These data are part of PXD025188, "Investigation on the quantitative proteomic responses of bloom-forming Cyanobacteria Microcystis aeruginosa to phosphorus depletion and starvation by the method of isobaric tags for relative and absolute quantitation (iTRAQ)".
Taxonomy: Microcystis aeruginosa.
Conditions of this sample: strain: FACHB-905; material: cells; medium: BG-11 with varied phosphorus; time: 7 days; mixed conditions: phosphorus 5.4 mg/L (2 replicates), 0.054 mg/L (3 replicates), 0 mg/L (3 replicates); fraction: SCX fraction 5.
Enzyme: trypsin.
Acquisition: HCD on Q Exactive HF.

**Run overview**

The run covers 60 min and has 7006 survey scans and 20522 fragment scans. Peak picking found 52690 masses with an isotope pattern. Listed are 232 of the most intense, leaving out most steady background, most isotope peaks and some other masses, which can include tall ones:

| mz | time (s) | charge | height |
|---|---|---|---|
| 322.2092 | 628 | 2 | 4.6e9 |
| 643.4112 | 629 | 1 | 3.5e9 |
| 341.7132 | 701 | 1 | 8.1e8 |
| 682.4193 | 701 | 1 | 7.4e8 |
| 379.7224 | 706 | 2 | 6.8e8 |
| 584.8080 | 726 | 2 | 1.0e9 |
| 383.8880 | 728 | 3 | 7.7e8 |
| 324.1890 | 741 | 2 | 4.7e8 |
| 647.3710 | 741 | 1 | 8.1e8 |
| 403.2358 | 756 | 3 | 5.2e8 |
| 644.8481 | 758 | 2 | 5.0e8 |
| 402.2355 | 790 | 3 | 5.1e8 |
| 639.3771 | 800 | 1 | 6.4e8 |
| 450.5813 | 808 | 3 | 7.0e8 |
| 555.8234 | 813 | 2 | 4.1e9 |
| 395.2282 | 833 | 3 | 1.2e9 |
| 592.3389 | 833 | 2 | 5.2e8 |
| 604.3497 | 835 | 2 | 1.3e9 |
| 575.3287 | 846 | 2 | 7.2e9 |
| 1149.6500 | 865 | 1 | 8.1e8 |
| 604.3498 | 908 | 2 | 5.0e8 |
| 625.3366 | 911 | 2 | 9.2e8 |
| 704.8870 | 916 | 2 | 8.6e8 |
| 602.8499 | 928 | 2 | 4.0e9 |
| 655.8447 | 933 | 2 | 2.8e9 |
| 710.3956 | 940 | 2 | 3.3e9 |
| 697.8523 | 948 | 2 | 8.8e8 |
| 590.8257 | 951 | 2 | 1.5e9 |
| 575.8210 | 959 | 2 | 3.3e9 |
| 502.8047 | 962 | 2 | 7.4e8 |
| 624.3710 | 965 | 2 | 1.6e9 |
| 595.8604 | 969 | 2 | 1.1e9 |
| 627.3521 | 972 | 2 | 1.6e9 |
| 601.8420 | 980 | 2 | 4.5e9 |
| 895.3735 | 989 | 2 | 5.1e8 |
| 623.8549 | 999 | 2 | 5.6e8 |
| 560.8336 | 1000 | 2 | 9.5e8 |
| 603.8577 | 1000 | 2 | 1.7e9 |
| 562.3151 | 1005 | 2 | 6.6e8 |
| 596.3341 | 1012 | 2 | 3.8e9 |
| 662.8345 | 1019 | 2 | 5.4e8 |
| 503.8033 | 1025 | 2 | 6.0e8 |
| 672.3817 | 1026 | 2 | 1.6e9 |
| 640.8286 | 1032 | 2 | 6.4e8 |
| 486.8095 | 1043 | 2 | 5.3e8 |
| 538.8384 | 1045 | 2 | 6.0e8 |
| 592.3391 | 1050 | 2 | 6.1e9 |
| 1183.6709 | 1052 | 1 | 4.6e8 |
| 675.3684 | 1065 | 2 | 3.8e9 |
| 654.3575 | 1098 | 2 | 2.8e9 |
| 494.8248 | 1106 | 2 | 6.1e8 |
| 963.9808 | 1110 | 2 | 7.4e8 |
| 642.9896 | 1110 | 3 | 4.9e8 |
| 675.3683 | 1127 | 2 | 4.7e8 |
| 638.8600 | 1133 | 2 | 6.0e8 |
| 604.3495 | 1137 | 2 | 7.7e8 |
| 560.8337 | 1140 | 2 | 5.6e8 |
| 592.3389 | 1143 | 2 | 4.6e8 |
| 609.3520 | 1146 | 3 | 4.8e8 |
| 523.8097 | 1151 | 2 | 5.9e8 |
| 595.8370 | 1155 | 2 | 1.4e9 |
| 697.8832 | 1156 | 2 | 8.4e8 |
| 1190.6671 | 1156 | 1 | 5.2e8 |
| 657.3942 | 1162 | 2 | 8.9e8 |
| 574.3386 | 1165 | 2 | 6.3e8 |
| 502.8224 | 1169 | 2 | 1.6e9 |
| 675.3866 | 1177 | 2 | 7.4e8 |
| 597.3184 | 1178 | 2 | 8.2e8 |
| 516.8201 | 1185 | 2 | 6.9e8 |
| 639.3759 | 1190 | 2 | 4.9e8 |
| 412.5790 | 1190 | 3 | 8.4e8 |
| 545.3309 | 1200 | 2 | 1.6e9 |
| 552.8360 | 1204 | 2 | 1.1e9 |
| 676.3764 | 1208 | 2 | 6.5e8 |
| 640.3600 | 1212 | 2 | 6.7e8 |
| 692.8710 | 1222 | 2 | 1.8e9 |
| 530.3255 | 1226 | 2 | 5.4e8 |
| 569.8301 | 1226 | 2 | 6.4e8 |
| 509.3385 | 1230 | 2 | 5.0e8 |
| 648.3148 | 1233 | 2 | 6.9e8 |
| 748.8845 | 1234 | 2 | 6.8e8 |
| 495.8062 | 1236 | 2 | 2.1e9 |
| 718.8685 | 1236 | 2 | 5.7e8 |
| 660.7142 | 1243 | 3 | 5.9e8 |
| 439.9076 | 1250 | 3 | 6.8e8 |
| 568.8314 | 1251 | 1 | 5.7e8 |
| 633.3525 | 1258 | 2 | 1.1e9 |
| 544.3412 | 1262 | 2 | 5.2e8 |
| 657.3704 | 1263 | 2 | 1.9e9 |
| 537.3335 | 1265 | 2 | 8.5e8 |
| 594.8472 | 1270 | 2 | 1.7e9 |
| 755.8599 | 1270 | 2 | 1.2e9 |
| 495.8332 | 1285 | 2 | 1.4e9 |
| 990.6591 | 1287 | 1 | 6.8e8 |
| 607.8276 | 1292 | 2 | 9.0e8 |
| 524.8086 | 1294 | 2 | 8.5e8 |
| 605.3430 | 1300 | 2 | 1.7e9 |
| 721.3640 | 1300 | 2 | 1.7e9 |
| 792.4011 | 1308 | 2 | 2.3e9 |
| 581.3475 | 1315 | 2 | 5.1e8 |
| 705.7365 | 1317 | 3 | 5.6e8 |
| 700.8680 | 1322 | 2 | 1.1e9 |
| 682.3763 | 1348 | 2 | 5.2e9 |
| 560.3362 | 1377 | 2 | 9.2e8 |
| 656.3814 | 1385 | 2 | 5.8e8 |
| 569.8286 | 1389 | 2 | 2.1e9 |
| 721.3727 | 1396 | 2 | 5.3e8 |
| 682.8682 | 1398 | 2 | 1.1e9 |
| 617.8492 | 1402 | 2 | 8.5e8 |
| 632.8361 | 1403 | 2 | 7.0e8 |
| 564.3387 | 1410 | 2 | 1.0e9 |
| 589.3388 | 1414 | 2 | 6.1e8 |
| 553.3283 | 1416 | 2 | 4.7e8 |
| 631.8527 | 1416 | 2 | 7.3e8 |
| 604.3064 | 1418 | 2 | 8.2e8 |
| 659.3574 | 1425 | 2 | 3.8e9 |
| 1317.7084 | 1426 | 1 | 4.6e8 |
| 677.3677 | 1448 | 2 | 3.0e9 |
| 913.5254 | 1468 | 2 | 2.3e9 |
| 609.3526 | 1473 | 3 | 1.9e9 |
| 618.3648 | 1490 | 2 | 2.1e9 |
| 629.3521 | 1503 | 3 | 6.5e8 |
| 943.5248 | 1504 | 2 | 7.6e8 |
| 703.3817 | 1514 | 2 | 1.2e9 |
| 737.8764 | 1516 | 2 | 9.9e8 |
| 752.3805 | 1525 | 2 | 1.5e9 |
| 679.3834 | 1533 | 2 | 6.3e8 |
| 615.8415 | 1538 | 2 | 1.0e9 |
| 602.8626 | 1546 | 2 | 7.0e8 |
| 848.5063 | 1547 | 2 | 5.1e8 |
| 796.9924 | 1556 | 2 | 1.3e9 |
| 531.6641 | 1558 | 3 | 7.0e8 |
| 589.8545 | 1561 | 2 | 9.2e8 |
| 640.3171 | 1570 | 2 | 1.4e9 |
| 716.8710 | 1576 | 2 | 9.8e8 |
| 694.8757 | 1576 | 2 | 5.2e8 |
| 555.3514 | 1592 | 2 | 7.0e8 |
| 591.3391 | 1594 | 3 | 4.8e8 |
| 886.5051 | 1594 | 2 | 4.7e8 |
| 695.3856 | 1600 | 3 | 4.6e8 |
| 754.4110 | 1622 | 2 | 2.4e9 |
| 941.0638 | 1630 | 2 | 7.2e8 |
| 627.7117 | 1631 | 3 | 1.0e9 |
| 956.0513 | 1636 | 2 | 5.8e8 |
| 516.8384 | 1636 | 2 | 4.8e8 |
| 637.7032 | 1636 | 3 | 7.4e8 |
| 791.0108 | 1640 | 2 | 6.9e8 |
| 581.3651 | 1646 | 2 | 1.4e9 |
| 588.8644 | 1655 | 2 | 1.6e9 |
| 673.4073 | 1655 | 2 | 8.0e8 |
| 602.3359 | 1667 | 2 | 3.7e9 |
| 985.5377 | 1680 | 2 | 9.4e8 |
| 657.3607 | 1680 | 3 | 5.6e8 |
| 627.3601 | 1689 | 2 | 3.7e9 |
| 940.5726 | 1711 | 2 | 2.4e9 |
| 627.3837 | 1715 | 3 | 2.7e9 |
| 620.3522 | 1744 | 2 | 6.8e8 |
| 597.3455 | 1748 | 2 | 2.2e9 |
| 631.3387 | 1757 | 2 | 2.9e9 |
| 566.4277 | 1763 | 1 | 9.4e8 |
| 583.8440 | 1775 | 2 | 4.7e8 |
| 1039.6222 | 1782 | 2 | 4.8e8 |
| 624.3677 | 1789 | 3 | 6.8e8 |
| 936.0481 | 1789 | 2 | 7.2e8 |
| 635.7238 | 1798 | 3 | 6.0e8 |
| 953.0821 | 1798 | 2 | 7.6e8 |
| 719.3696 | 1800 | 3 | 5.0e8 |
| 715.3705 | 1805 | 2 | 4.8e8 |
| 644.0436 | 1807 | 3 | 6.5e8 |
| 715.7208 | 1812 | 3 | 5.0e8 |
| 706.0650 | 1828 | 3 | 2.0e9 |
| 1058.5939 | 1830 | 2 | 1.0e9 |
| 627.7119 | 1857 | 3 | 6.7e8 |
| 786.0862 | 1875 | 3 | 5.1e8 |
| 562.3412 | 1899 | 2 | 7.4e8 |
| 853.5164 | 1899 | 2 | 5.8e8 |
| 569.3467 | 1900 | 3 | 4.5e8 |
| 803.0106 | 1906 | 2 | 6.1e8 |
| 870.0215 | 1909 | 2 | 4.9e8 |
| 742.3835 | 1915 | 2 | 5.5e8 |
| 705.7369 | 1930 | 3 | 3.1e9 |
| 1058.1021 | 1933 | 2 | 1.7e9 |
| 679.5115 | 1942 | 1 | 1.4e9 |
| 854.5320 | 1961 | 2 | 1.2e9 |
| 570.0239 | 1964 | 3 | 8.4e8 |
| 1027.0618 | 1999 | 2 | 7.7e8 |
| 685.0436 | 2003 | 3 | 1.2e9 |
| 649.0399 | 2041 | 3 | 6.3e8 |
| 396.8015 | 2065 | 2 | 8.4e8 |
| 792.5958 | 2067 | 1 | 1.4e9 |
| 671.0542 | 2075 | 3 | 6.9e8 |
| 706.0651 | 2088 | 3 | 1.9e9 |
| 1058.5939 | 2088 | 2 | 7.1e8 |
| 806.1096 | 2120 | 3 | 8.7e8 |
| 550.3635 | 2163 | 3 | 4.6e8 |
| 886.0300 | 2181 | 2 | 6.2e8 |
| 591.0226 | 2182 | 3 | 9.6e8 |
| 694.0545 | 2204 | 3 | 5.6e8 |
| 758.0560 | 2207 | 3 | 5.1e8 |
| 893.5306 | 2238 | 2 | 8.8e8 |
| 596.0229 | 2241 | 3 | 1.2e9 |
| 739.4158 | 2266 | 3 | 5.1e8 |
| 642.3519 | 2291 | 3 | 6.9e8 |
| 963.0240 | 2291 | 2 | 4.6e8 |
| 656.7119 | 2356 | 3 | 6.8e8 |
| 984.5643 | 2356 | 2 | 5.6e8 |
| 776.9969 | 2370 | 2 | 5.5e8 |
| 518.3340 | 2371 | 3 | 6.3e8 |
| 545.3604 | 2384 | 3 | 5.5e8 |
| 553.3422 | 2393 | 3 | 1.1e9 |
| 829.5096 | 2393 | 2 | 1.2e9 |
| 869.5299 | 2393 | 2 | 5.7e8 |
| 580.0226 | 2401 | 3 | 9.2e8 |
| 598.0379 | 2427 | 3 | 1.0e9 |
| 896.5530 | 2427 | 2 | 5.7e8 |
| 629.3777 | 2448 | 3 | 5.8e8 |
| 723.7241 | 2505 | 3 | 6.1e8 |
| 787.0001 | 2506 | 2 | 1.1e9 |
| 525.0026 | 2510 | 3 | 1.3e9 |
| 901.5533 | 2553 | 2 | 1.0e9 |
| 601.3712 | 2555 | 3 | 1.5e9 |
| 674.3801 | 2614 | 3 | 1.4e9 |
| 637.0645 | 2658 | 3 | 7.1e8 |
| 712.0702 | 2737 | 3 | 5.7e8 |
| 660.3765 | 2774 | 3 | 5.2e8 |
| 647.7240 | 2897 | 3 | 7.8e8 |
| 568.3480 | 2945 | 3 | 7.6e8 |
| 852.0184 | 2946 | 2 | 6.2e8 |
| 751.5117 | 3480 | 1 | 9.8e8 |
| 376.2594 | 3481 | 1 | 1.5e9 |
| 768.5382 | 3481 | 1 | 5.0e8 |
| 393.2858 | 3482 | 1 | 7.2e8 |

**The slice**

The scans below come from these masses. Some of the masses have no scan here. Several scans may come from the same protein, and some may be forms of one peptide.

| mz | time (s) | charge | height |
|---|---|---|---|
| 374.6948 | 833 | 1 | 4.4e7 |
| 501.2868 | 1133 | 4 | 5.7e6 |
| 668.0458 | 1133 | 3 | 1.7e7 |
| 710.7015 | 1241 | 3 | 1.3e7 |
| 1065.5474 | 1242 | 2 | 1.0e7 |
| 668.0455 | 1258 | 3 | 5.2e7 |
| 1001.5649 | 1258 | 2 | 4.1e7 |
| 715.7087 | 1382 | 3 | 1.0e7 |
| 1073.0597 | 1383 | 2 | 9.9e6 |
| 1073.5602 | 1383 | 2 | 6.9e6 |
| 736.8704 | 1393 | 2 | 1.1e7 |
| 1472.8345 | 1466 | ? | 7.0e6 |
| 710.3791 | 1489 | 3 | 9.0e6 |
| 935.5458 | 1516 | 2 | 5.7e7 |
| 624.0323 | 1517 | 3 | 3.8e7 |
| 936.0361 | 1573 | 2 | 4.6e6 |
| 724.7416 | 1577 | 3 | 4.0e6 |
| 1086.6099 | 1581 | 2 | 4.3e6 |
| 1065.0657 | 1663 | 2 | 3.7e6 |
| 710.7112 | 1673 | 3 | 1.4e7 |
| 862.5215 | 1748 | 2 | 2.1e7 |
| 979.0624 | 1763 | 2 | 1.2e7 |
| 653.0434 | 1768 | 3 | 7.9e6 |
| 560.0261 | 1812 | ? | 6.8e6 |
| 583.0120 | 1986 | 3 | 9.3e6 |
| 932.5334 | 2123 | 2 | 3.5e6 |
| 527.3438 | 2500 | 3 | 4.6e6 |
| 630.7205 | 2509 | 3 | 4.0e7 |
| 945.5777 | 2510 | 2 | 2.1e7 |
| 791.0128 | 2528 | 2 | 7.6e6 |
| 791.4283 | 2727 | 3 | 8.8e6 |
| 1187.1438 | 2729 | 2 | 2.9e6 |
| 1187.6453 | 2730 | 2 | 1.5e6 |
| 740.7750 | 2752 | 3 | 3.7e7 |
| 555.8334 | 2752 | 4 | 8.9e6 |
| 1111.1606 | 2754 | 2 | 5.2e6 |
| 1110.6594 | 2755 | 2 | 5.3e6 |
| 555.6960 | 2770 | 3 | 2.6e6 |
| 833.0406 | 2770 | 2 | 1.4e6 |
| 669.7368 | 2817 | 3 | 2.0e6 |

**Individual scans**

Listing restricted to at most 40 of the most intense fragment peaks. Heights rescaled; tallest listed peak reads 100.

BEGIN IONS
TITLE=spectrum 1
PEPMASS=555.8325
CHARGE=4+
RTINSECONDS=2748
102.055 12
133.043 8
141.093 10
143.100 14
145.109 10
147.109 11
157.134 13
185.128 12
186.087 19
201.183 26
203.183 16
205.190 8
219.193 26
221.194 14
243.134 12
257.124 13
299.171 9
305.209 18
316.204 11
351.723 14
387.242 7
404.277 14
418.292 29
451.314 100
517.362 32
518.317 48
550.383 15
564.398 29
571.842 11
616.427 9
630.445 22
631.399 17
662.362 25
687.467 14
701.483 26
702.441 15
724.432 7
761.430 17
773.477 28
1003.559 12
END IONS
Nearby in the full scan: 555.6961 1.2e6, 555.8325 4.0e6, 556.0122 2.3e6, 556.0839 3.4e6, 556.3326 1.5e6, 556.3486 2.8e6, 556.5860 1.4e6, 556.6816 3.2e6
Shortlist:
#1 [iTRAQ8plex]-VNIAAIANAIESGQLK[iTRAQ8plex], 90%
Source protein: Phosphoglucomutase/phosphomannomutase (MAE_44300, B0JTE9)
Identified fragments: 102.055 is immonium E, 257.124 is internal ANA, 299.171 is internal NIA, 305.209 is tag ion, 404.277 is b1, 451.314 is y1, 518.317 is b2, 564.398 is y2, 631.399 is b3, 702.441 is b4, 773.477 is b5

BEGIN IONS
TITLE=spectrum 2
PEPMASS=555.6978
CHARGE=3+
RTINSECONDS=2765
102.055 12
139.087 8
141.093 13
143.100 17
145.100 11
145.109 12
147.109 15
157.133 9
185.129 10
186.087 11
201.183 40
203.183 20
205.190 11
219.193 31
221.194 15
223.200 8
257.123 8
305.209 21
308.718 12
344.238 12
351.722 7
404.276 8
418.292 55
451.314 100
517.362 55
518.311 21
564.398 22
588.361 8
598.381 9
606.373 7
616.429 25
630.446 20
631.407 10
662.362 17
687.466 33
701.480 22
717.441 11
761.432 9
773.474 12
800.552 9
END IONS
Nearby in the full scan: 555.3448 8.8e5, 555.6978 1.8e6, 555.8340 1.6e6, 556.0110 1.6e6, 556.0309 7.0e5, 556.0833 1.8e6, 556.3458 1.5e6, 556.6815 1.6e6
Shortlist:
#1 [iTRAQ8plex]-VLQLLETIK[iTRAQ8plex], 90%
#2 [iTRAQ8plex]-VLLQLETIK[iTRAQ8plex], 5%
Source protein: RNA pseudouridylate synthase (MAE_23050, B0JGC2)
Identified fragments (best match): 102.055 is immonium E, 305.209 is tag ion, 404.276 is b1, 451.314 is y1, 517.362 is b2, 564.398 is y2

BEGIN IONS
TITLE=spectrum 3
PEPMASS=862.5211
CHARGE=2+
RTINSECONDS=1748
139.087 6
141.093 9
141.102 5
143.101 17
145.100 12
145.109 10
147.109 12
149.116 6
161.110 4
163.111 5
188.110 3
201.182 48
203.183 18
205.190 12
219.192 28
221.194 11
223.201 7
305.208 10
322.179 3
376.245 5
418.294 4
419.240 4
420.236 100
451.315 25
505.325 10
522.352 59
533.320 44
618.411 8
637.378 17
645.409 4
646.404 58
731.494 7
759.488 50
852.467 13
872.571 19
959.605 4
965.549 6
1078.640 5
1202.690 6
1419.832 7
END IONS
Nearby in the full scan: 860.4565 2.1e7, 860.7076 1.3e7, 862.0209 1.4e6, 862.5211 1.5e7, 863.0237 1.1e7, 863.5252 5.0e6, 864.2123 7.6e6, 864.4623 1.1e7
Shortlist:
#1 [iTRAQ8plex]-DILLISQN[Deamidated]AK[iTRAQ8plex], 99%
Identified fragments: 305.208 is tag ion, 420.236 is b1, 451.315 is y1, 505.325 is a2, 522.352 is y2, 533.320 is b2, 618.411 is a3, 637.378 is y3, 646.404 is b3, 731.494 is a4, 759.488 is b4, 852.467 is y5, 872.571 is b5, 959.605 is b6, 965.549 is y6, 1078.640 is y7, 1202.690 is b8

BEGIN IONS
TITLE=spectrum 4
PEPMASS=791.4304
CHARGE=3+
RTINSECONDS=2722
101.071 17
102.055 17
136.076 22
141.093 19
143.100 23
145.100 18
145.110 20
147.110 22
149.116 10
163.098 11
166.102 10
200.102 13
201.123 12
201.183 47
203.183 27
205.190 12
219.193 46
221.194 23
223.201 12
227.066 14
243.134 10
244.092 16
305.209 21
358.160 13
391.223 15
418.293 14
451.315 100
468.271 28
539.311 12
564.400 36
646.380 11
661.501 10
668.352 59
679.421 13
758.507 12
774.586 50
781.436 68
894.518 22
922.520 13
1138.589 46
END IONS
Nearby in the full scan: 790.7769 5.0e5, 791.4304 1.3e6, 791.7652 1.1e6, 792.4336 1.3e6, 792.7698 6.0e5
Shortlist:
#1 [iTRAQ8plex]-YAELIEDLAQN[Deamidated]QDIK[iTRAQ8plex], 65%
#2 [iTRAQ8plex]-YAELIEDLAQNQ[Deamidated]DIK[iTRAQ8plex], 20%
#3 another sequence or form, 15%
Source protein: McyC protein (mcyC, B0JPV3)
Identified fragments (best match): 101.071 is immonium Q, 102.055 is immonium E, 136.076 is immonium Y, 200.102 is internal AQ, 243.134 is internal EL, 244.092 is internal QN[Deamidated], 305.209 is tag ion, 358.160 is internal IED, 451.315 is y1, 468.271 is b1, 539.311 is b2, 564.400 is y2, 668.352 is b3, 679.421 is y3, 781.436 is b4, 894.518 is b5, 922.520 is y5, 1138.589 is b7

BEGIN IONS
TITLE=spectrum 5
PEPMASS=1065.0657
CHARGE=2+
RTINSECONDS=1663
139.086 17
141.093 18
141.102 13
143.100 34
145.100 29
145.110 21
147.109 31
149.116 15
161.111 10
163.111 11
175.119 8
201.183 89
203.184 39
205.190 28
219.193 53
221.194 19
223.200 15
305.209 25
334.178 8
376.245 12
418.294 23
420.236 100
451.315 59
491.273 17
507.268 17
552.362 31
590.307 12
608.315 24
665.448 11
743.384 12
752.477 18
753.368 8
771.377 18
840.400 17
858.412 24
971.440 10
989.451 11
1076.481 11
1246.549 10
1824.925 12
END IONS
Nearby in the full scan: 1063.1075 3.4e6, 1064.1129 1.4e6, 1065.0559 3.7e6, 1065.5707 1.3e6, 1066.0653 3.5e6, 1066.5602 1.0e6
Shortlist:
#1 [iTRAQ8plex]-DSTYSMSSTLSLTK[iTRAQ8plex], 99%
Identified fragments: 305.209 is tag ion, 420.236 is b1, 451.315 is y1, 507.268 is b2, 552.362 is y2, 590.307 is b3-H2O, 608.315 is b3, 665.448 is y3, 743.384 is a4, 752.477 is y4, 753.368 is b4-H2O, 771.377 is b4, 840.400 is b5-H2O, 858.412 is b5, 971.440 is b6-H2O, 989.451 is b6, 1076.481 is b7, 1246.549 is b9-H2O

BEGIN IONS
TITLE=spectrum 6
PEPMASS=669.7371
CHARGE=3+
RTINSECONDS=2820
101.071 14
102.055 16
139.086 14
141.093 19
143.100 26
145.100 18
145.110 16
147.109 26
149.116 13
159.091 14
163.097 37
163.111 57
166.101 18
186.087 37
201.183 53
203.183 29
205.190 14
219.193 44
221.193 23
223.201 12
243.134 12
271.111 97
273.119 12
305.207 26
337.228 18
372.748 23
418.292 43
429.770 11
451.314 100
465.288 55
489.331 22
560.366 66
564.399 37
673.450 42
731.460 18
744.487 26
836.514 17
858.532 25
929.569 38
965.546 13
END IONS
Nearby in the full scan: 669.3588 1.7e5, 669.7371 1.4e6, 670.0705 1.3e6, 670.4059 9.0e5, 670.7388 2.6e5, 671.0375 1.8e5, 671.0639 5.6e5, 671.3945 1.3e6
Relative to scan 1, this peptide measures about 213.11 Da lighter. The peaks in common include scan 1's y1 and y2. Shifted by that mass: scan 1's b3 to 418.292 (b1 here), b4 to 489.331 (b2 here), b5 to 560.366 (b3 here).
Shortlist:
#1 [iTRAQ8plex]-IAAIANAIESGQLK[iTRAQ8plex], 99%
Source protein: Phosphoglucomutase/phosphomannomutase (MAE_44300, B0JTE9)
Identified fragments: 101.071 is immonium Q, 102.055 is immonium E, 273.119 is internal SGQ, 418.292 is b1, 451.314 is y1, 489.331 is b2, 560.366 is b3, 564.399 is y2, 673.450 is b4, 744.487 is b5, 836.514 is y5, 858.532 is b6, 929.569 is b7, 965.546 is y6

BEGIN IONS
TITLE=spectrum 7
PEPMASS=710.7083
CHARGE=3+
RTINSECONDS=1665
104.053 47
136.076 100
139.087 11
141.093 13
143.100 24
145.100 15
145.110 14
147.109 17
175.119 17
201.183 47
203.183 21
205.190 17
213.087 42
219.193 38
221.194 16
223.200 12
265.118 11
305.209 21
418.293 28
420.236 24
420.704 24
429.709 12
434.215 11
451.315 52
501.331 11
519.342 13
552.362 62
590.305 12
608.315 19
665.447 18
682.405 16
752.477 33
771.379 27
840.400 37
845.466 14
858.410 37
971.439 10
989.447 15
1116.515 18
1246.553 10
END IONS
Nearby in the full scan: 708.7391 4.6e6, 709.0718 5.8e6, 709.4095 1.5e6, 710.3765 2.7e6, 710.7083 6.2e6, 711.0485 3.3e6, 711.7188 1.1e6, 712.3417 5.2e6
Shortlist:
#1 [iTRAQ8plex]-DSTYSMSSTLSLTK[iTRAQ8plex] picked at isotope +1, 99%
Identified fragments: 104.053 is immonium M, 136.076 is immonium Y, 265.118 is internal TY, 305.209 is tag ion, 420.236 is b1, 451.315 is y1, 552.362 is y2, 590.305 is b3-H2O, 608.315 is b3, 665.447 is y3, 752.477 is y4, 771.379 is b4, 840.400 is b5-H2O, 858.410 is b5, 971.439 is b6-H2O, 989.447 is b6, 1246.553 is b9-H2O

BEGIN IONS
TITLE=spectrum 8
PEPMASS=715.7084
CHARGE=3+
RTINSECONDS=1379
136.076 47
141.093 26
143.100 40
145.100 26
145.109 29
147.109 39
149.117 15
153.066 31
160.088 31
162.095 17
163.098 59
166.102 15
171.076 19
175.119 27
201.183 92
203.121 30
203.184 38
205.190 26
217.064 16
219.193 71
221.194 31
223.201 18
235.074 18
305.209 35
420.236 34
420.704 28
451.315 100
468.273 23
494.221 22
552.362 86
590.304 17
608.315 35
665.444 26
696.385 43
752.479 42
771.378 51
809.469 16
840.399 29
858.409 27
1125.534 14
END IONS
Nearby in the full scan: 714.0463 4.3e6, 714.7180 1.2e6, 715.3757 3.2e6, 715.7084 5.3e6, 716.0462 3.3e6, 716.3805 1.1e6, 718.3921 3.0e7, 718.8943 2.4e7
Compared with scan 5, the neutral mass is about 15.99 Da heavier. Shared peaks include scan 5's b1, b3, b4, b5, y1, y2, y3 and y4.
Shortlist:
#1 [iTRAQ8plex]-DSTYSM[Oxidation]SSTLSLTK[iTRAQ8plex], 99%
Identified fragments: 136.076 is immonium Y, 305.209 is tag ion, 420.236 is b1, 451.315 is y1, 552.362 is y2, 590.304 is b3-H2O, 608.315 is b3, 665.444 is y3, 752.479 is y4, 771.378 is b4, 840.399 is b5-H2O, 858.409 is b5

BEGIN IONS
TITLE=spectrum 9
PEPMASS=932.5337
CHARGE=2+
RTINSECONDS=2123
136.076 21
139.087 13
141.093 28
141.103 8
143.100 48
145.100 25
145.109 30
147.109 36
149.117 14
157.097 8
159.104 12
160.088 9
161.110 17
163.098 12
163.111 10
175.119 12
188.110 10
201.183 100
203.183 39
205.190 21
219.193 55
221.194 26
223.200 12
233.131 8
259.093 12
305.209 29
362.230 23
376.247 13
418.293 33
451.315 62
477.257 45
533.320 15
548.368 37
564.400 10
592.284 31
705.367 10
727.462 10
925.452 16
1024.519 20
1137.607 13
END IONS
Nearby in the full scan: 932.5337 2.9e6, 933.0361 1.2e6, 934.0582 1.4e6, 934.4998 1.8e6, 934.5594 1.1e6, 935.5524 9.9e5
Shortlist:
#1 [iTRAQ8plex]-GN[Deamidated]DIYGVIYLK[iTRAQ8plex], 99%
Source protein: Potassium-transporting ATPase ATP-binding subunit (kdpB, B0JJ96)
Identified fragments: 136.076 is immonium Y, 305.209 is tag ion, 362.230 is b1, 451.315 is y1, 477.257 is b2, 564.400 is y2, 592.284 is b3, 705.367 is b4, 727.462 is y3, 925.452 is b6, 1024.519 is b7, 1137.607 is b8

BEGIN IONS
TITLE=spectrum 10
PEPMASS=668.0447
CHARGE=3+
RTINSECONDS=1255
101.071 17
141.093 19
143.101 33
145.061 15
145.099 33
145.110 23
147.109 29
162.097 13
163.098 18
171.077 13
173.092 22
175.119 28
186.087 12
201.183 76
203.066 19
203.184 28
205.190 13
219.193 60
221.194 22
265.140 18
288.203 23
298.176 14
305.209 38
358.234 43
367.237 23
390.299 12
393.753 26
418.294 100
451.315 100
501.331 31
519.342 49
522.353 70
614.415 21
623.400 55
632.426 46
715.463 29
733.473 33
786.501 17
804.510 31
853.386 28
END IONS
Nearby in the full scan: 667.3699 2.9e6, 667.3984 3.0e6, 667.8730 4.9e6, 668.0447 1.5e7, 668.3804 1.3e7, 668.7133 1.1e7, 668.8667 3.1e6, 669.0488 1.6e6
Shortlist:
#1 [iTRAQ8plex]-ITITATSDSGQTAK[iTRAQ8plex], 99%
Source protein: Uncharacterized protein (MAE_03400, B0JMZ8)
Identified fragments: 101.071 is immonium Q, 145.061 is internal SG, 173.092 is internal TA, 186.087 is internal GQ, 203.066 is internal SD, 305.209 is tag ion, 390.299 is a1, 418.294 is b1, 451.315 is y1, 501.331 is b2-H2O, 519.342 is b2, 522.353 is y2, 614.415 is b3-H2O, 623.400 is y3, 632.426 is b3, 715.463 is b4-H2O, 733.473 is b4, 786.501 is b5-H2O, 804.510 is b5

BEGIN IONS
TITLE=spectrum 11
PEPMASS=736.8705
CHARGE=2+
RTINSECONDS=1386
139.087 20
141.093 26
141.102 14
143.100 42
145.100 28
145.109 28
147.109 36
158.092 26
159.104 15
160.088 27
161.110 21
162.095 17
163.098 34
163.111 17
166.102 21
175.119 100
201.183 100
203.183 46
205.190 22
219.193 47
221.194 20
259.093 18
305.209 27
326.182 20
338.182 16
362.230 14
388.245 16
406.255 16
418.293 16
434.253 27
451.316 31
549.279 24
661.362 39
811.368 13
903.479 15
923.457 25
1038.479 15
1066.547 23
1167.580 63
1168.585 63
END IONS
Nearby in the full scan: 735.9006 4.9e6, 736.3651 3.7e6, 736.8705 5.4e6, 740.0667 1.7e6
Shortlist:
#1 [iTRAQ8plex]-EDFDNALSTR picked at isotope +1, 65%
#2 another sequence or form, 35%
Source protein: Prohibitin (MAE_49860, B0JWS1), if the peptide is right
Identified fragments: 158.092 is y1-NH3, 175.119 is y1, 305.209 is tag ion, 406.255 is a1, 434.253 is b1, 549.279 is b2, 661.362 is y6, 811.368 is b4, 923.457 is y8, 1038.479 is y9

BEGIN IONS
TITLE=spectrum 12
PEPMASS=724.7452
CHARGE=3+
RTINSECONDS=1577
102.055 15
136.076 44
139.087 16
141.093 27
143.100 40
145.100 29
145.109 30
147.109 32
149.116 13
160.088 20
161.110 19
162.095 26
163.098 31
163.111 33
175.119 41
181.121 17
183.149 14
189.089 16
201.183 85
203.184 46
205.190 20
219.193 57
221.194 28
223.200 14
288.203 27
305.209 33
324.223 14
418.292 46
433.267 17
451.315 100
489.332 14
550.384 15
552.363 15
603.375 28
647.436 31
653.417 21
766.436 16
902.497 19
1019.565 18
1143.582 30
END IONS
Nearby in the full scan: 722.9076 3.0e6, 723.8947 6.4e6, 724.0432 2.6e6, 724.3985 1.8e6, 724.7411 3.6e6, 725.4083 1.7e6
Shortlist:
#1 [iTRAQ8plex]-IANYSQENLTSPVK[iTRAQ8plex], 99%
Source protein: McyC protein (mcyC, B0JPV3)
Identified fragments: 102.055 is immonium E, 136.076 is immonium Y, 305.209 is tag ion, 324.223 is y3^2, 418.292 is b1, 451.315 is y1, 489.332 is b2, 550.384 is y2, 603.375 is b3, 647.436 is y3, 766.436 is b4

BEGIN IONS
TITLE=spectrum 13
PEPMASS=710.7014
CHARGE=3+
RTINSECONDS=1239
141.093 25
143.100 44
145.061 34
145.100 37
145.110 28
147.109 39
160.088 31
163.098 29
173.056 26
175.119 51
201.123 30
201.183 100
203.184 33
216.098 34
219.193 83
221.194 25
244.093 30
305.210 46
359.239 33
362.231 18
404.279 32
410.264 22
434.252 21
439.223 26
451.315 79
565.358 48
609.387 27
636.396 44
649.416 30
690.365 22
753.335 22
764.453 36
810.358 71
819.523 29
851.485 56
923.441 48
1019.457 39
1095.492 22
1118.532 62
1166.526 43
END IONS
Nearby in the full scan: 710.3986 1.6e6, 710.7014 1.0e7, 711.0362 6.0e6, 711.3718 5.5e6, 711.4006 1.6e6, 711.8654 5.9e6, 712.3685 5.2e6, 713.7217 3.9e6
Shortlist:
#1 [iTRAQ8plex]-EAANM[Oxidation]VDLDSDPTK[iTRAQ8plex], 85%
#2 another sequence or form, 15%
Source protein: Potassium-transporting ATPase ATP-binding subunit (kdpB, B0JJ96)
Identified fragments: 305.210 is tag ion, 434.252 is b1, 451.315 is y1, 649.416 is y3, 690.365 is b4, 764.453 is y4, 851.485 is y5

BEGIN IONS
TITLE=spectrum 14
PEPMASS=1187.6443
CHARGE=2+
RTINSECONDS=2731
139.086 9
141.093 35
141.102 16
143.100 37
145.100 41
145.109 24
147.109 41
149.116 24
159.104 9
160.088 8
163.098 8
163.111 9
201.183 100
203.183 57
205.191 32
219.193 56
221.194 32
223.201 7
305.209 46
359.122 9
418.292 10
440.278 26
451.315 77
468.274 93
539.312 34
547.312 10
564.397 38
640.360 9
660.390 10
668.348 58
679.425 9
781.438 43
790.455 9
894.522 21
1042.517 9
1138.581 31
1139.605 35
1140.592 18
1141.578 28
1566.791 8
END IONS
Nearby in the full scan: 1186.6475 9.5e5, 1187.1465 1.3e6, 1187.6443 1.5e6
Shortlist:
#1 [iTRAQ8plex]-YAELIEDLAQN[Deamidated]QDIK[iTRAQ8plex] picked at isotope +2, 45%
#2 [iTRAQ8plex]-YAELIEDLAQ[Deamidated]NQDIK[iTRAQ8plex] picked at isotope +2, 20%
#3 [iTRAQ8plex]-YAELIEDLAQNQ[Deamidated]DIK[iTRAQ8plex] picked at isotope +2, 10%
#4 [iTRAQ8plex]-YAELIEDLAQNQDIK[iTRAQ8plex] picked at isotope +3, 10%
Source protein: McyC protein (mcyC, B0JPV3)
Identified fragments (best match): 305.209 is tag ion, 440.278 is a1, 451.315 is y1, 468.274 is b1, 539.312 is b2, 564.397 is y2, 640.360 is a3, 668.348 is b3, 679.425 is y3, 781.438 is b4, 790.455 is y4-NH3, 894.522 is b5, 1138.581 is b7

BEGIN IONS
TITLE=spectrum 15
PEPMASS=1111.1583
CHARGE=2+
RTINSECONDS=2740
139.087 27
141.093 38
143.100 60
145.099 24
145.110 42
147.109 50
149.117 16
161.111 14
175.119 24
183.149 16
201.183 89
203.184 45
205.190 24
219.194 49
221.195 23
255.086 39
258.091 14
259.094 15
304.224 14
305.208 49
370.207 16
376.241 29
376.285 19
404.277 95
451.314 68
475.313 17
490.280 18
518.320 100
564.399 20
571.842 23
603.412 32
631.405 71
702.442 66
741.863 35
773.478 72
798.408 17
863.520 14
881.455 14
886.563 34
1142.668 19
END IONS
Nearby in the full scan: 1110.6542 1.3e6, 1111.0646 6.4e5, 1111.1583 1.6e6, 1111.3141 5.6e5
Shortlist:
#1 [iTRAQ8plex]-VNIAAIANAIESGQLK[iTRAQ8plex] picked at isotope +1, 98%
Source protein: Phosphoglucomutase/phosphomannomutase (MAE_44300, B0JTE9)
Identified fragments: 305.208 is tag ion, 370.207 is internal NIAA, 376.285 is a1, 404.277 is b1, 451.314 is y1, 518.320 is b2, 564.399 is y2, 603.412 is a3, 631.405 is b3, 702.442 is b4, 773.478 is b5, 886.563 is b6, 1142.668 is b9

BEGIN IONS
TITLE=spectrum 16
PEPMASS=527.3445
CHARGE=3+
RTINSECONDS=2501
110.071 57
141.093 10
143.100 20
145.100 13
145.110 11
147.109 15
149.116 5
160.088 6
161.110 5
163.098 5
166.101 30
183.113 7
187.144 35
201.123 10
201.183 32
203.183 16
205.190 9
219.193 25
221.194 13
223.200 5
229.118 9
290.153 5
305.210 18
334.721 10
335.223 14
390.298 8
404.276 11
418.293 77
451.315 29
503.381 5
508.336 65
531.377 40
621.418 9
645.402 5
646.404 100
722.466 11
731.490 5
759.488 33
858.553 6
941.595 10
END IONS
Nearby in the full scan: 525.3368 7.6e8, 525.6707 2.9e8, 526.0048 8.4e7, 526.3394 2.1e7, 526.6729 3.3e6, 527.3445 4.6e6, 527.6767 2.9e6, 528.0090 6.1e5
Shortlist:
#1 [iTRAQ8plex]-LIDLVTIGK[iTRAQ8plex], 99%
Source protein: Potassium-transporting ATPase ATP-binding subunit (kdpB, B0JJ96)
Identified fragments: 183.113 is internal VT-H2O, 201.123 is internal VT, 229.118 is internal ID, 305.210 is tag ion, 390.298 is a1, 418.293 is b1, 451.315 is y1, 503.381 is a2, 508.336 is y2, 531.377 is b2, 621.418 is y3, 646.404 is b3, 722.466 is y4, 731.490 is a4, 759.488 is b4, 858.553 is b5, 941.595 is b6-H2O

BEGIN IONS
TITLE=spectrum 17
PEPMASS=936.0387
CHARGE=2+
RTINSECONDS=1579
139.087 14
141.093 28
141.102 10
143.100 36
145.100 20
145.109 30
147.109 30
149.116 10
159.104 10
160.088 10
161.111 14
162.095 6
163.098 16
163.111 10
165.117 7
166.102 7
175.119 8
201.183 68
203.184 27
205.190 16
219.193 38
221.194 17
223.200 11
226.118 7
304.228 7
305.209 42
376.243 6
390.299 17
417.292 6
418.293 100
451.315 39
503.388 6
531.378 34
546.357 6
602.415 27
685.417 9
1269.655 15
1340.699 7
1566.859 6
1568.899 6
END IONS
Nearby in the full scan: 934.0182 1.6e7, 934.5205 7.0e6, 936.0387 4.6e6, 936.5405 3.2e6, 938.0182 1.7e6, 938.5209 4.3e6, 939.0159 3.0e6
Shortlist:
#1 [iTRAQ8plex]-IIAPQTQ[Deamidated]ESFK[iTRAQ8plex], 50%
#2 [iTRAQ8plex]-IIAPQ[Deamidated]TQESFK[iTRAQ8plex], 45%
Source protein: Prohibitin (MAE_49860, B0JWS1)
Identified fragments (best match): 305.209 is tag ion, 390.299 is a1, 418.293 is b1, 451.315 is y1, 503.388 is a2, 531.378 is b2, 602.415 is b3, 685.417 is y3, 1269.655 is y8, 1340.699 is y9

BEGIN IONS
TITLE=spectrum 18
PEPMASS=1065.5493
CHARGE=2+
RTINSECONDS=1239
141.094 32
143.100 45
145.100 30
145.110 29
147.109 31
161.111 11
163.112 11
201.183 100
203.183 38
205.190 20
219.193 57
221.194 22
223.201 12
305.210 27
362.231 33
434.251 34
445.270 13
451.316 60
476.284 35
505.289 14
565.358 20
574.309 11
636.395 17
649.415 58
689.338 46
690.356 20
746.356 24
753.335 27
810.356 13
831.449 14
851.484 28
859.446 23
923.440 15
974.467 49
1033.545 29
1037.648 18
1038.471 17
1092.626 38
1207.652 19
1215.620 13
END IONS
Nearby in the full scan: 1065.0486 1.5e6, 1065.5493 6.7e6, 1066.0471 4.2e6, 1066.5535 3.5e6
The same neutral mass as scan 13, at another charge and at about the same time. The peaks in common include that scan's b1, y1 and y3.
Shortlist:
#1 [iTRAQ8plex]-EAANM[Oxidation]VDLDSDPTK[iTRAQ8plex], 90%
Source protein: Potassium-transporting ATPase ATP-binding subunit (kdpB, B0JJ96)
Identified fragments: 305.210 is tag ion, 434.251 is b1, 451.316 is y1, 505.289 is b2, 649.415 is y3, 1033.545 is prec-CH4SO^2

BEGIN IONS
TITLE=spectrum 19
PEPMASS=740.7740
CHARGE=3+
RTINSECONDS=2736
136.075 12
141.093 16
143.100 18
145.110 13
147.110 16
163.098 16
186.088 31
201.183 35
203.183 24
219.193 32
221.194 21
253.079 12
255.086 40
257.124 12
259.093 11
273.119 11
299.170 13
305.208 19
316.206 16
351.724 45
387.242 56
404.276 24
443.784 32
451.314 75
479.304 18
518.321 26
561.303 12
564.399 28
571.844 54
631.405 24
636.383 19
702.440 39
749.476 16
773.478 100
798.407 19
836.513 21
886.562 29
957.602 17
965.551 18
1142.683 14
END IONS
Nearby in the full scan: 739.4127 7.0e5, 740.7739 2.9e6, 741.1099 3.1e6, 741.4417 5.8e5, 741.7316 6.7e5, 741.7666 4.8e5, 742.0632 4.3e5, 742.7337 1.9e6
Same neutral mass as scan 1, at another charge and at about the same time. Shared peaks include scan 1's b1, b2, b3, b4, b5, y1 and y2.
Shortlist:
#1 [iTRAQ8plex]-VNIAAIANAIESGQLK[iTRAQ8plex], 99%
Source protein: Phosphoglucomutase/phosphomannomutase (MAE_44300, B0JTE9)
Identified fragments: 186.088 is internal AN, 257.124 is internal ANA, 273.119 is internal SGQ, 299.170 is internal NIA, 305.208 is tag ion, 404.276 is b1, 451.314 is y1, 518.321 is b2, 564.399 is y2, 631.405 is b3, 702.440 is b4, 749.476 is y4, 773.478 is b5, 836.513 is y5, 886.562 is b6, 957.602 is b7, 965.551 is y6, 1142.683 is b9

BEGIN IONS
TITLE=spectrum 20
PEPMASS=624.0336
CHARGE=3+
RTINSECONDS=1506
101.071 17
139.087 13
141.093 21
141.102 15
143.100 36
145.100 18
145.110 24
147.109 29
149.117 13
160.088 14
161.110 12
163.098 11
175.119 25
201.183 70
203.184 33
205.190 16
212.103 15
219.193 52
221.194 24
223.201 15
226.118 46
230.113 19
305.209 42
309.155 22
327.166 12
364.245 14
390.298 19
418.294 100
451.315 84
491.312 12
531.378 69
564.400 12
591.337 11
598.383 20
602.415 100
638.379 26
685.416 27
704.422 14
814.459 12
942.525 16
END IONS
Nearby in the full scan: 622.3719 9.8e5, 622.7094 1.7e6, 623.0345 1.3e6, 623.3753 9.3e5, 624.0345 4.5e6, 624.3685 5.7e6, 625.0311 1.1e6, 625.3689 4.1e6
Shortlist:
#1 [iTRAQ8plex]-IIAPQTQESFK[iTRAQ8plex], 99%
Source protein: Prohibitin (MAE_49860, B0JWS1)
Identified fragments: 101.071 is immonium Q, 305.209 is tag ion, 309.155 is internal PQT-H2O, 327.166 is internal PQT, 390.298 is a1, 418.294 is b1, 451.315 is y1, 531.378 is b2, 598.383 is y2, 602.415 is b3, 685.416 is y3, 814.459 is y4

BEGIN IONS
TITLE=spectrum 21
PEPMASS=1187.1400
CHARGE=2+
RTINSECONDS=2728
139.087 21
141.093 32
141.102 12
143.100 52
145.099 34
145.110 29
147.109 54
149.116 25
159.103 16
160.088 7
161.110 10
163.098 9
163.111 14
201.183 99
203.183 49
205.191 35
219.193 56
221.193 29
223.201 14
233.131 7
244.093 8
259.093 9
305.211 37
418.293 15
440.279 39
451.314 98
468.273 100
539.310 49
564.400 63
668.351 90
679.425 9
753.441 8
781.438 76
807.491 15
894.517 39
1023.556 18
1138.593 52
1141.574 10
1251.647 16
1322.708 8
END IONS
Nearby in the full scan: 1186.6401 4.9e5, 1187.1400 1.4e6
Shortlist:
#1 [iTRAQ8plex]-YAELIEDLAQN[Deamidated]QDIK[iTRAQ8plex] picked at isotope +1, 75%
#2 [iTRAQ8plex]-YAELIEDLAQ[Deamidated]NQDIK[iTRAQ8plex] picked at isotope +1, 10%
Source protein: McyC protein (mcyC, B0JPV3)
Identified fragments (best match): 244.093 is internal QN[Deamidated], 305.211 is tag ion, 440.279 is a1, 451.314 is y1, 468.273 is b1, 539.310 is b2, 564.400 is y2, 668.351 is b3, 679.425 is y3, 753.441 is a4, 781.438 is b4, 894.517 is b5, 1023.556 is b6, 1138.593 is b7, 1322.708 is b9

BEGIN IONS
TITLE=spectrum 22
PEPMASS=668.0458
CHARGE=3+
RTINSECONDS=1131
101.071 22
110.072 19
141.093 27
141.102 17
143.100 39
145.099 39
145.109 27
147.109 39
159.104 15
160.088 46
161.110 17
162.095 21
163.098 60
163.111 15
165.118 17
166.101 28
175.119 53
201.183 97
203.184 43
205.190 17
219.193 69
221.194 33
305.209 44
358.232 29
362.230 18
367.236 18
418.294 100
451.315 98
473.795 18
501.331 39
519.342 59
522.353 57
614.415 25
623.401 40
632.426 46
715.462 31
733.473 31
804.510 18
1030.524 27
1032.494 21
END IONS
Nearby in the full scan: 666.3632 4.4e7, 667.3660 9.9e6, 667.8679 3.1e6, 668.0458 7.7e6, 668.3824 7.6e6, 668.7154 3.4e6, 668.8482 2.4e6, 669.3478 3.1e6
The same precursor as scan 10, but 2 min earlier. The peaks in common include scan 10's b1, b2, b3, b4, b5, y1, y2 and y3.
Shortlist:
#1 [iTRAQ8plex]-ITITATSDSGQTAK[iTRAQ8plex], 99%
Source protein: Uncharacterized protein (MAE_03400, B0JMZ8)
Identified fragments: 101.071 is immonium Q, 305.209 is tag ion, 418.294 is b1, 451.315 is y1, 501.331 is b2-H2O, 519.342 is b2, 522.353 is y2, 614.415 is b3-H2O, 623.401 is y3, 632.426 is b3, 715.462 is b4-H2O, 733.473 is b4, 804.510 is b5

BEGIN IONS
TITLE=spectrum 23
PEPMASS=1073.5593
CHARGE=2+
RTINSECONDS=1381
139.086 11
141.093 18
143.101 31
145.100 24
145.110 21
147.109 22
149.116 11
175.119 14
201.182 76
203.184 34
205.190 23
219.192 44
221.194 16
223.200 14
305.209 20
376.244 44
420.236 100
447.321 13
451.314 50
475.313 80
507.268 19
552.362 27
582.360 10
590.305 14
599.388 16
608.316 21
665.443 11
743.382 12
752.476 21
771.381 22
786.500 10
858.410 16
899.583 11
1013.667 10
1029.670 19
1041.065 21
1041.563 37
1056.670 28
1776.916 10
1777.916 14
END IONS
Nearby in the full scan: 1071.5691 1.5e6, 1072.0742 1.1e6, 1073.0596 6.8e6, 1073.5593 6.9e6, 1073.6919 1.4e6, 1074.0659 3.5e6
Shortlist:
#1 [iTRAQ8plex]-DSTYSM[Oxidation]SSTLSLTK[iTRAQ8plex] picked at isotope +1, 99%
Identified fragments: 305.209 is tag ion, 420.236 is b1, 451.314 is y1, 507.268 is b2, 552.362 is y2, 590.305 is b3-H2O, 608.316 is b3, 665.443 is y3, 743.382 is a4, 752.476 is y4, 771.381 is b4, 858.410 is b5, 1041.065 is prec-CH4SO^2, 1041.563 is prec-CH4SO^2+i

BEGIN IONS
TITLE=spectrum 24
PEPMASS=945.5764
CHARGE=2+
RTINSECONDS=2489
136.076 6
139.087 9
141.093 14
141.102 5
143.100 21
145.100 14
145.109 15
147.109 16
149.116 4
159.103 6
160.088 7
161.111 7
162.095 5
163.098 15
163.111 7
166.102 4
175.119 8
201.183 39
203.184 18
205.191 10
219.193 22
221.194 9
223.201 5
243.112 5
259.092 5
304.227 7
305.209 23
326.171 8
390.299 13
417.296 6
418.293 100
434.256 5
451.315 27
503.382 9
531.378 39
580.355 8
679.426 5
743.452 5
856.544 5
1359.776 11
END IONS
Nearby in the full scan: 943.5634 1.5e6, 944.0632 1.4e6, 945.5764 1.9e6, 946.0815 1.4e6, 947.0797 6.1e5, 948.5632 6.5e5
Shortlist:
#1 [iTRAQ8plex]-LIPDLINQVEK[iTRAQ8plex], 99%
Source protein: Uncharacterized protein (MAE_03400, B0JMZ8)
Identified fragments: 305.209 is tag ion, 326.171 is internal IPD, 390.299 is a1, 418.293 is b1, 451.315 is y1, 503.382 is a2, 531.378 is b2, 580.355 is y2, 679.426 is y3, 743.452 is b4, 856.544 is b5, 1359.776 is y9

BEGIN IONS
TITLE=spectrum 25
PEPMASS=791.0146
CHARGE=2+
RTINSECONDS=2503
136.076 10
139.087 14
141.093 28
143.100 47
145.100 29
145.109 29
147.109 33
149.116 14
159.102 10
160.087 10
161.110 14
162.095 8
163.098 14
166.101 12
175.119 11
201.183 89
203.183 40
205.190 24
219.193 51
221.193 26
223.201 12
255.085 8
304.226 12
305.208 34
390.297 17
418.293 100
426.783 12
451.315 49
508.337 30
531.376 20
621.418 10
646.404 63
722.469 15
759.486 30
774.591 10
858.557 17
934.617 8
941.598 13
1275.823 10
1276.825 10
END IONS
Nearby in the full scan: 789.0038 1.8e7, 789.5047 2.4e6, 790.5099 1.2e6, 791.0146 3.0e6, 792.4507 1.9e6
Shortlist:
#1 [iTRAQ8plex]-LIDLVTIGK[iTRAQ8plex] picked at isotope +1, 99%
Source protein: Potassium-transporting ATPase ATP-binding subunit (kdpB, B0JJ96)
Identified fragments: 305.208 is tag ion, 390.297 is a1, 418.293 is b1, 451.315 is y1, 508.337 is y2, 531.376 is b2, 621.418 is y3, 646.404 is b3, 722.469 is y4, 759.486 is b4, 858.557 is b5, 934.617 is y6, 941.598 is b6-H2O

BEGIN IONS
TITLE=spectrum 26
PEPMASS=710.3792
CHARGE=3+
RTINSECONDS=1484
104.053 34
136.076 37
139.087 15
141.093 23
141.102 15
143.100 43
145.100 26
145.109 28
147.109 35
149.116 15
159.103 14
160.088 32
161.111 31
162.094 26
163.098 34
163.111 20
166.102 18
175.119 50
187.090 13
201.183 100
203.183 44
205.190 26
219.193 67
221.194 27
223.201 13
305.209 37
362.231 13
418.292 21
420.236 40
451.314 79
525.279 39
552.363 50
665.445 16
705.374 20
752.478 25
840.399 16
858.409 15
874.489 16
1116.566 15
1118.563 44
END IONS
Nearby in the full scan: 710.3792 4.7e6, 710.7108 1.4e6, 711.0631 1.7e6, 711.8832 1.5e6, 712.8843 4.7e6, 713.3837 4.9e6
Same neutral mass as scan 5, at another charge, but 3 min earlier. Recurring here: scan 5's b1, b5, y1, y2, y3 and y4.
Shortlist:
#1 [iTRAQ8plex]-DSTYSMSSTLSLTK[iTRAQ8plex], 90%
Identified fragments: 104.053 is immonium M, 136.076 is immonium Y, 305.209 is tag ion, 420.236 is b1, 451.314 is y1, 552.363 is y2, 665.445 is y3, 752.478 is y4, 840.399 is b5-H2O, 858.409 is b5

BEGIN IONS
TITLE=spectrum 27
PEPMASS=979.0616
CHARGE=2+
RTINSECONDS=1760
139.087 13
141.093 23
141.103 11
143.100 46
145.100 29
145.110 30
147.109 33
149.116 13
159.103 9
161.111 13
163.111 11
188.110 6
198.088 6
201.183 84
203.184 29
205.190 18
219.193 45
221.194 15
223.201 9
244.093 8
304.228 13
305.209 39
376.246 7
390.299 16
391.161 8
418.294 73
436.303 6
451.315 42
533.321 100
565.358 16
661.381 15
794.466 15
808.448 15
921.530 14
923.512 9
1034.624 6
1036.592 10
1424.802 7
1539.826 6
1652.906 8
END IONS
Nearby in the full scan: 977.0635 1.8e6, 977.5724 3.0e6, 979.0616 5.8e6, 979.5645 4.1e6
Shortlist:
#1 [iTRAQ8plex]-IN[Deamidated]QFILETQNK[iTRAQ8plex], 99%
Source protein: Uncharacterized protein (MAE_03400, B0JMZ8)
Identified fragments: 305.209 is tag ion, 390.299 is a1, 391.161 is internal N[Deamidated]QF, 418.294 is b1, 451.315 is y1, 533.321 is b2, 565.358 is y2, 661.381 is b3, 794.466 is y4, 808.448 is b4, 921.530 is b5, 923.512 is y5, 1034.624 is b6, 1036.592 is y6, 1424.802 is y9, 1539.826 is y10

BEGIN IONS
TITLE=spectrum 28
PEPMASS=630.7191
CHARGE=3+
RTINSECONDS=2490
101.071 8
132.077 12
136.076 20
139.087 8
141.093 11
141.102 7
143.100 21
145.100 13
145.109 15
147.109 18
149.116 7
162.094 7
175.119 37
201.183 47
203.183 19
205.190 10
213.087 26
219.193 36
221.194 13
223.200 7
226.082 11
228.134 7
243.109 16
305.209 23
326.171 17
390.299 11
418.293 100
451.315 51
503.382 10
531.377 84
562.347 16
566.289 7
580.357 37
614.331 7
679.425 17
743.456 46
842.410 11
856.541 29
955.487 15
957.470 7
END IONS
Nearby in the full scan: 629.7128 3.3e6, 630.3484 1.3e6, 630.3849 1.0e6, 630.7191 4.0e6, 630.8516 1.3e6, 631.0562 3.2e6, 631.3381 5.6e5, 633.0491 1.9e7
The same neutral mass as scan 24, at another charge and at about the same time. The peaks in common include scan 24's b1, b2, b4, b5, y1, y2 and y3.
Shortlist:
#1 [iTRAQ8plex]-LIPDLINQVEK[iTRAQ8plex], 99%
Source protein: Uncharacterized protein (MAE_03400, B0JMZ8)
Identified fragments: 101.071 is immonium Q, 213.087 is internal PD, 228.134 is internal IN, 243.109 is internal NQ, 305.209 is tag ion, 326.171 is internal IPD, 390.299 is a1, 418.293 is b1, 451.315 is y1, 503.382 is a2, 531.377 is b2, 562.347 is y2-H2O, 580.357 is y2, 679.425 is y3, 743.456 is b4, 856.541 is b5

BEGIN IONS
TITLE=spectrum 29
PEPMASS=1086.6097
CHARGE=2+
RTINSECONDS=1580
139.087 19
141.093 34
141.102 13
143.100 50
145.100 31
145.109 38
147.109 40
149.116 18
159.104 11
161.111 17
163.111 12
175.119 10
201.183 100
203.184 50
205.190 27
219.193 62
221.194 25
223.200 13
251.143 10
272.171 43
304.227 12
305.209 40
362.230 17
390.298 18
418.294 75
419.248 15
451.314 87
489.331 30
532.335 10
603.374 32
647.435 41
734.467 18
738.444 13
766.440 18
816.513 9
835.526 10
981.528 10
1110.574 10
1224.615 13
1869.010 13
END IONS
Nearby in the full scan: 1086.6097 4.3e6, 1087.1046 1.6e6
The same neutral mass as scan 12, at another charge and at about the same time. The peaks in common include scan 12's b1, b2, b3, b4, y1 and y3.
Shortlist:
#1 [iTRAQ8plex]-IANYSQENLTSPVK[iTRAQ8plex], 99%
Source protein: McyC protein (mcyC, B0JPV3)
Identified fragments: 305.209 is tag ion, 390.298 is a1, 418.294 is b1, 451.314 is y1, 489.331 is b2, 603.374 is b3, 647.435 is y3, 734.467 is y4, 738.444 is a4, 766.440 is b4, 835.526 is y5, 981.528 is b6, 1110.574 is b7, 1224.615 is b8

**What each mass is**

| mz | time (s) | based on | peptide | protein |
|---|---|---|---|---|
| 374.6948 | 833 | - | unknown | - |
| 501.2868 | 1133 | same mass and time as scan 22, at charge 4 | [iTRAQ8plex]-ITITATSDSGQTAK[iTRAQ8plex] | Uncharacterized protein (B0JMZ8) |
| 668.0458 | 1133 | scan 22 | [iTRAQ8plex]-ITITATSDSGQTAK[iTRAQ8plex] | Uncharacterized protein (B0JMZ8) |
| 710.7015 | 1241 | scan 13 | [iTRAQ8plex]-EAANM[Oxidation]VDLDSDPTK[iTRAQ8plex] | kdpB |
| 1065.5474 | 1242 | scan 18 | [iTRAQ8plex]-EAANM[Oxidation]VDLDSDPTK[iTRAQ8plex] | kdpB |
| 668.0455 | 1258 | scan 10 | [iTRAQ8plex]-ITITATSDSGQTAK[iTRAQ8plex] | Uncharacterized protein (B0JMZ8) |
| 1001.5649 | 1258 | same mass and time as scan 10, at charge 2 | [iTRAQ8plex]-ITITATSDSGQTAK[iTRAQ8plex] | Uncharacterized protein (B0JMZ8) |
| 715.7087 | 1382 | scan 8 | [iTRAQ8plex]-DSTYSM[Oxidation]SSTLSLTK[iTRAQ8plex] | - |
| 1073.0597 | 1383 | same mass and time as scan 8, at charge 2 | [iTRAQ8plex]-DSTYSM[Oxidation]SSTLSLTK[iTRAQ8plex] | - |
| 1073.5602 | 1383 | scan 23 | [iTRAQ8plex]-DSTYSM[Oxidation]SSTLSLTK[iTRAQ8plex] picked at isotope +1 | - |
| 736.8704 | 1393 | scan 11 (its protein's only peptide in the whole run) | [iTRAQ8plex]-EDFDNALSTR picked at isotope +1 (uncertain) | Prohibitin (B0JWS1), if the peptide is right (rests on one peptide) |
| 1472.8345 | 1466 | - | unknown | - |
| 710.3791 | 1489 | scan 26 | [iTRAQ8plex]-DSTYSMSSTLSLTK[iTRAQ8plex] | - |
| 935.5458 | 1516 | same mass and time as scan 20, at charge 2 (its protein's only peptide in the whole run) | [iTRAQ8plex]-IIAPQTQESFK[iTRAQ8plex] | Prohibitin (B0JWS1) (rests on one peptide) |
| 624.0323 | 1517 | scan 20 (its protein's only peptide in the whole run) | [iTRAQ8plex]-IIAPQTQESFK[iTRAQ8plex] | Prohibitin (B0JWS1) (rests on one peptide) |
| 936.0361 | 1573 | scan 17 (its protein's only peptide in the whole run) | [iTRAQ8plex]-IIAPQTQ[Deamidated]ESFK[iTRAQ8plex] (site uncertain) | Prohibitin (B0JWS1) (rests on one peptide) |
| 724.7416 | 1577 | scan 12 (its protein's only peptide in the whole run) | [iTRAQ8plex]-IANYSQENLTSPVK[iTRAQ8plex] | mcyC (rests on one peptide) |
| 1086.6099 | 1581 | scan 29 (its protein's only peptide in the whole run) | [iTRAQ8plex]-IANYSQENLTSPVK[iTRAQ8plex] | mcyC (rests on one peptide) |
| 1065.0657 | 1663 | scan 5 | [iTRAQ8plex]-DSTYSMSSTLSLTK[iTRAQ8plex] | - |
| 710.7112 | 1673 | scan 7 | [iTRAQ8plex]-DSTYSMSSTLSLTK[iTRAQ8plex] picked at isotope +1 | - |
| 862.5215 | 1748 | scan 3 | [iTRAQ8plex]-DILLISQN[Deamidated]AK[iTRAQ8plex] | - |
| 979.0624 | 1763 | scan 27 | [iTRAQ8plex]-IN[Deamidated]QFILETQNK[iTRAQ8plex] | Uncharacterized protein (B0JMZ8) |
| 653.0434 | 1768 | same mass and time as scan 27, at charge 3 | [iTRAQ8plex]-IN[Deamidated]QFILETQNK[iTRAQ8plex] | Uncharacterized protein (B0JMZ8) |
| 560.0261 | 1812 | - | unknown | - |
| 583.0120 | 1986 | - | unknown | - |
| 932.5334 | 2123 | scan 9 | [iTRAQ8plex]-GN[Deamidated]DIYGVIYLK[iTRAQ8plex] | kdpB |
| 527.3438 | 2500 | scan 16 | [iTRAQ8plex]-LIDLVTIGK[iTRAQ8plex] | kdpB |
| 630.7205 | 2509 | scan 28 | [iTRAQ8plex]-LIPDLINQVEK[iTRAQ8plex] | Uncharacterized protein (B0JMZ8) |
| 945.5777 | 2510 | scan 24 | [iTRAQ8plex]-LIPDLINQVEK[iTRAQ8plex] | Uncharacterized protein (B0JMZ8) |
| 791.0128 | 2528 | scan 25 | [iTRAQ8plex]-LIDLVTIGK[iTRAQ8plex] picked at isotope +1 | kdpB |
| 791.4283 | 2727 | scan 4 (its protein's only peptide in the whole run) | [iTRAQ8plex]-YAELIEDLAQN[Deamidated]QDIK[iTRAQ8plex] (uncertain) | mcyC (rests on one peptide) |
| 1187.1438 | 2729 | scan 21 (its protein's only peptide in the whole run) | [iTRAQ8plex]-YAELIEDLAQN[Deamidated]QDIK[iTRAQ8plex] picked at isotope +1 (uncertain) | mcyC (rests on one peptide) |
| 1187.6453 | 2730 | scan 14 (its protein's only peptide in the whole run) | [iTRAQ8plex]-YAELIEDLAQN[Deamidated]QDIK[iTRAQ8plex] picked at isotope +2 (uncertain) | mcyC (rests on one peptide) |
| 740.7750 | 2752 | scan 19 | [iTRAQ8plex]-VNIAAIANAIESGQLK[iTRAQ8plex] | Phosphoglucomutase/phosphomannomutase (B0JTE9) |
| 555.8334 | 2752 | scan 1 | [iTRAQ8plex]-VNIAAIANAIESGQLK[iTRAQ8plex] | Phosphoglucomutase/phosphomannomutase (B0JTE9) |
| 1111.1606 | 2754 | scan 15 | [iTRAQ8plex]-VNIAAIANAIESGQLK[iTRAQ8plex] picked at isotope +1 | Phosphoglucomutase/phosphomannomutase (B0JTE9) |
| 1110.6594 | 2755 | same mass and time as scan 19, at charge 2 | [iTRAQ8plex]-VNIAAIANAIESGQLK[iTRAQ8plex] | Phosphoglucomutase/phosphomannomutase (B0JTE9) |
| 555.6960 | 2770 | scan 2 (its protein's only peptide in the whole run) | [iTRAQ8plex]-VLQLLETIK[iTRAQ8plex] | RNA pseudouridylate synthase (B0JGC2) (rests on one peptide) |
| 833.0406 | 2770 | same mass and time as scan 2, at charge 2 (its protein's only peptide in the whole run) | [iTRAQ8plex]-VLQLLETIK[iTRAQ8plex] | RNA pseudouridylate synthase (B0JGC2) (rests on one peptide) |
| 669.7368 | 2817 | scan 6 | [iTRAQ8plex]-IAAIANAIESGQLK[iTRAQ8plex] | Phosphoglucomutase/phosphomannomutase (B0JTE9) |

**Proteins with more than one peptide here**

- Scans 1, 6, 15 and 19: 2 peptides of Phosphoglucomutase/phosphomannomutase (MAE_44300, B0JTE9). These scans cover residues 170-185 of its 477 residues.
- Scans 4, 12, 14, 21 and 29: 2 peptides of McyC protein (mcyC, B0JPV3). These scans cover residues 605-618 and 1117-1131 of its 1291 residues.
- Scans 9, 13, 16, 18 and 25: 3 peptides of Potassium-transporting ATPase ATP-binding subunit (kdpB, B0JJ96). These scans cover residues 475-485 and 583-605 of its 719 residues.
- Scans 10, 22, 24, 27 and 28: 3 peptides of Uncharacterized protein (MAE_03400, B0JMZ8). These scans cover residues 12-22, 485-495 and 572-585 of its 592 residues.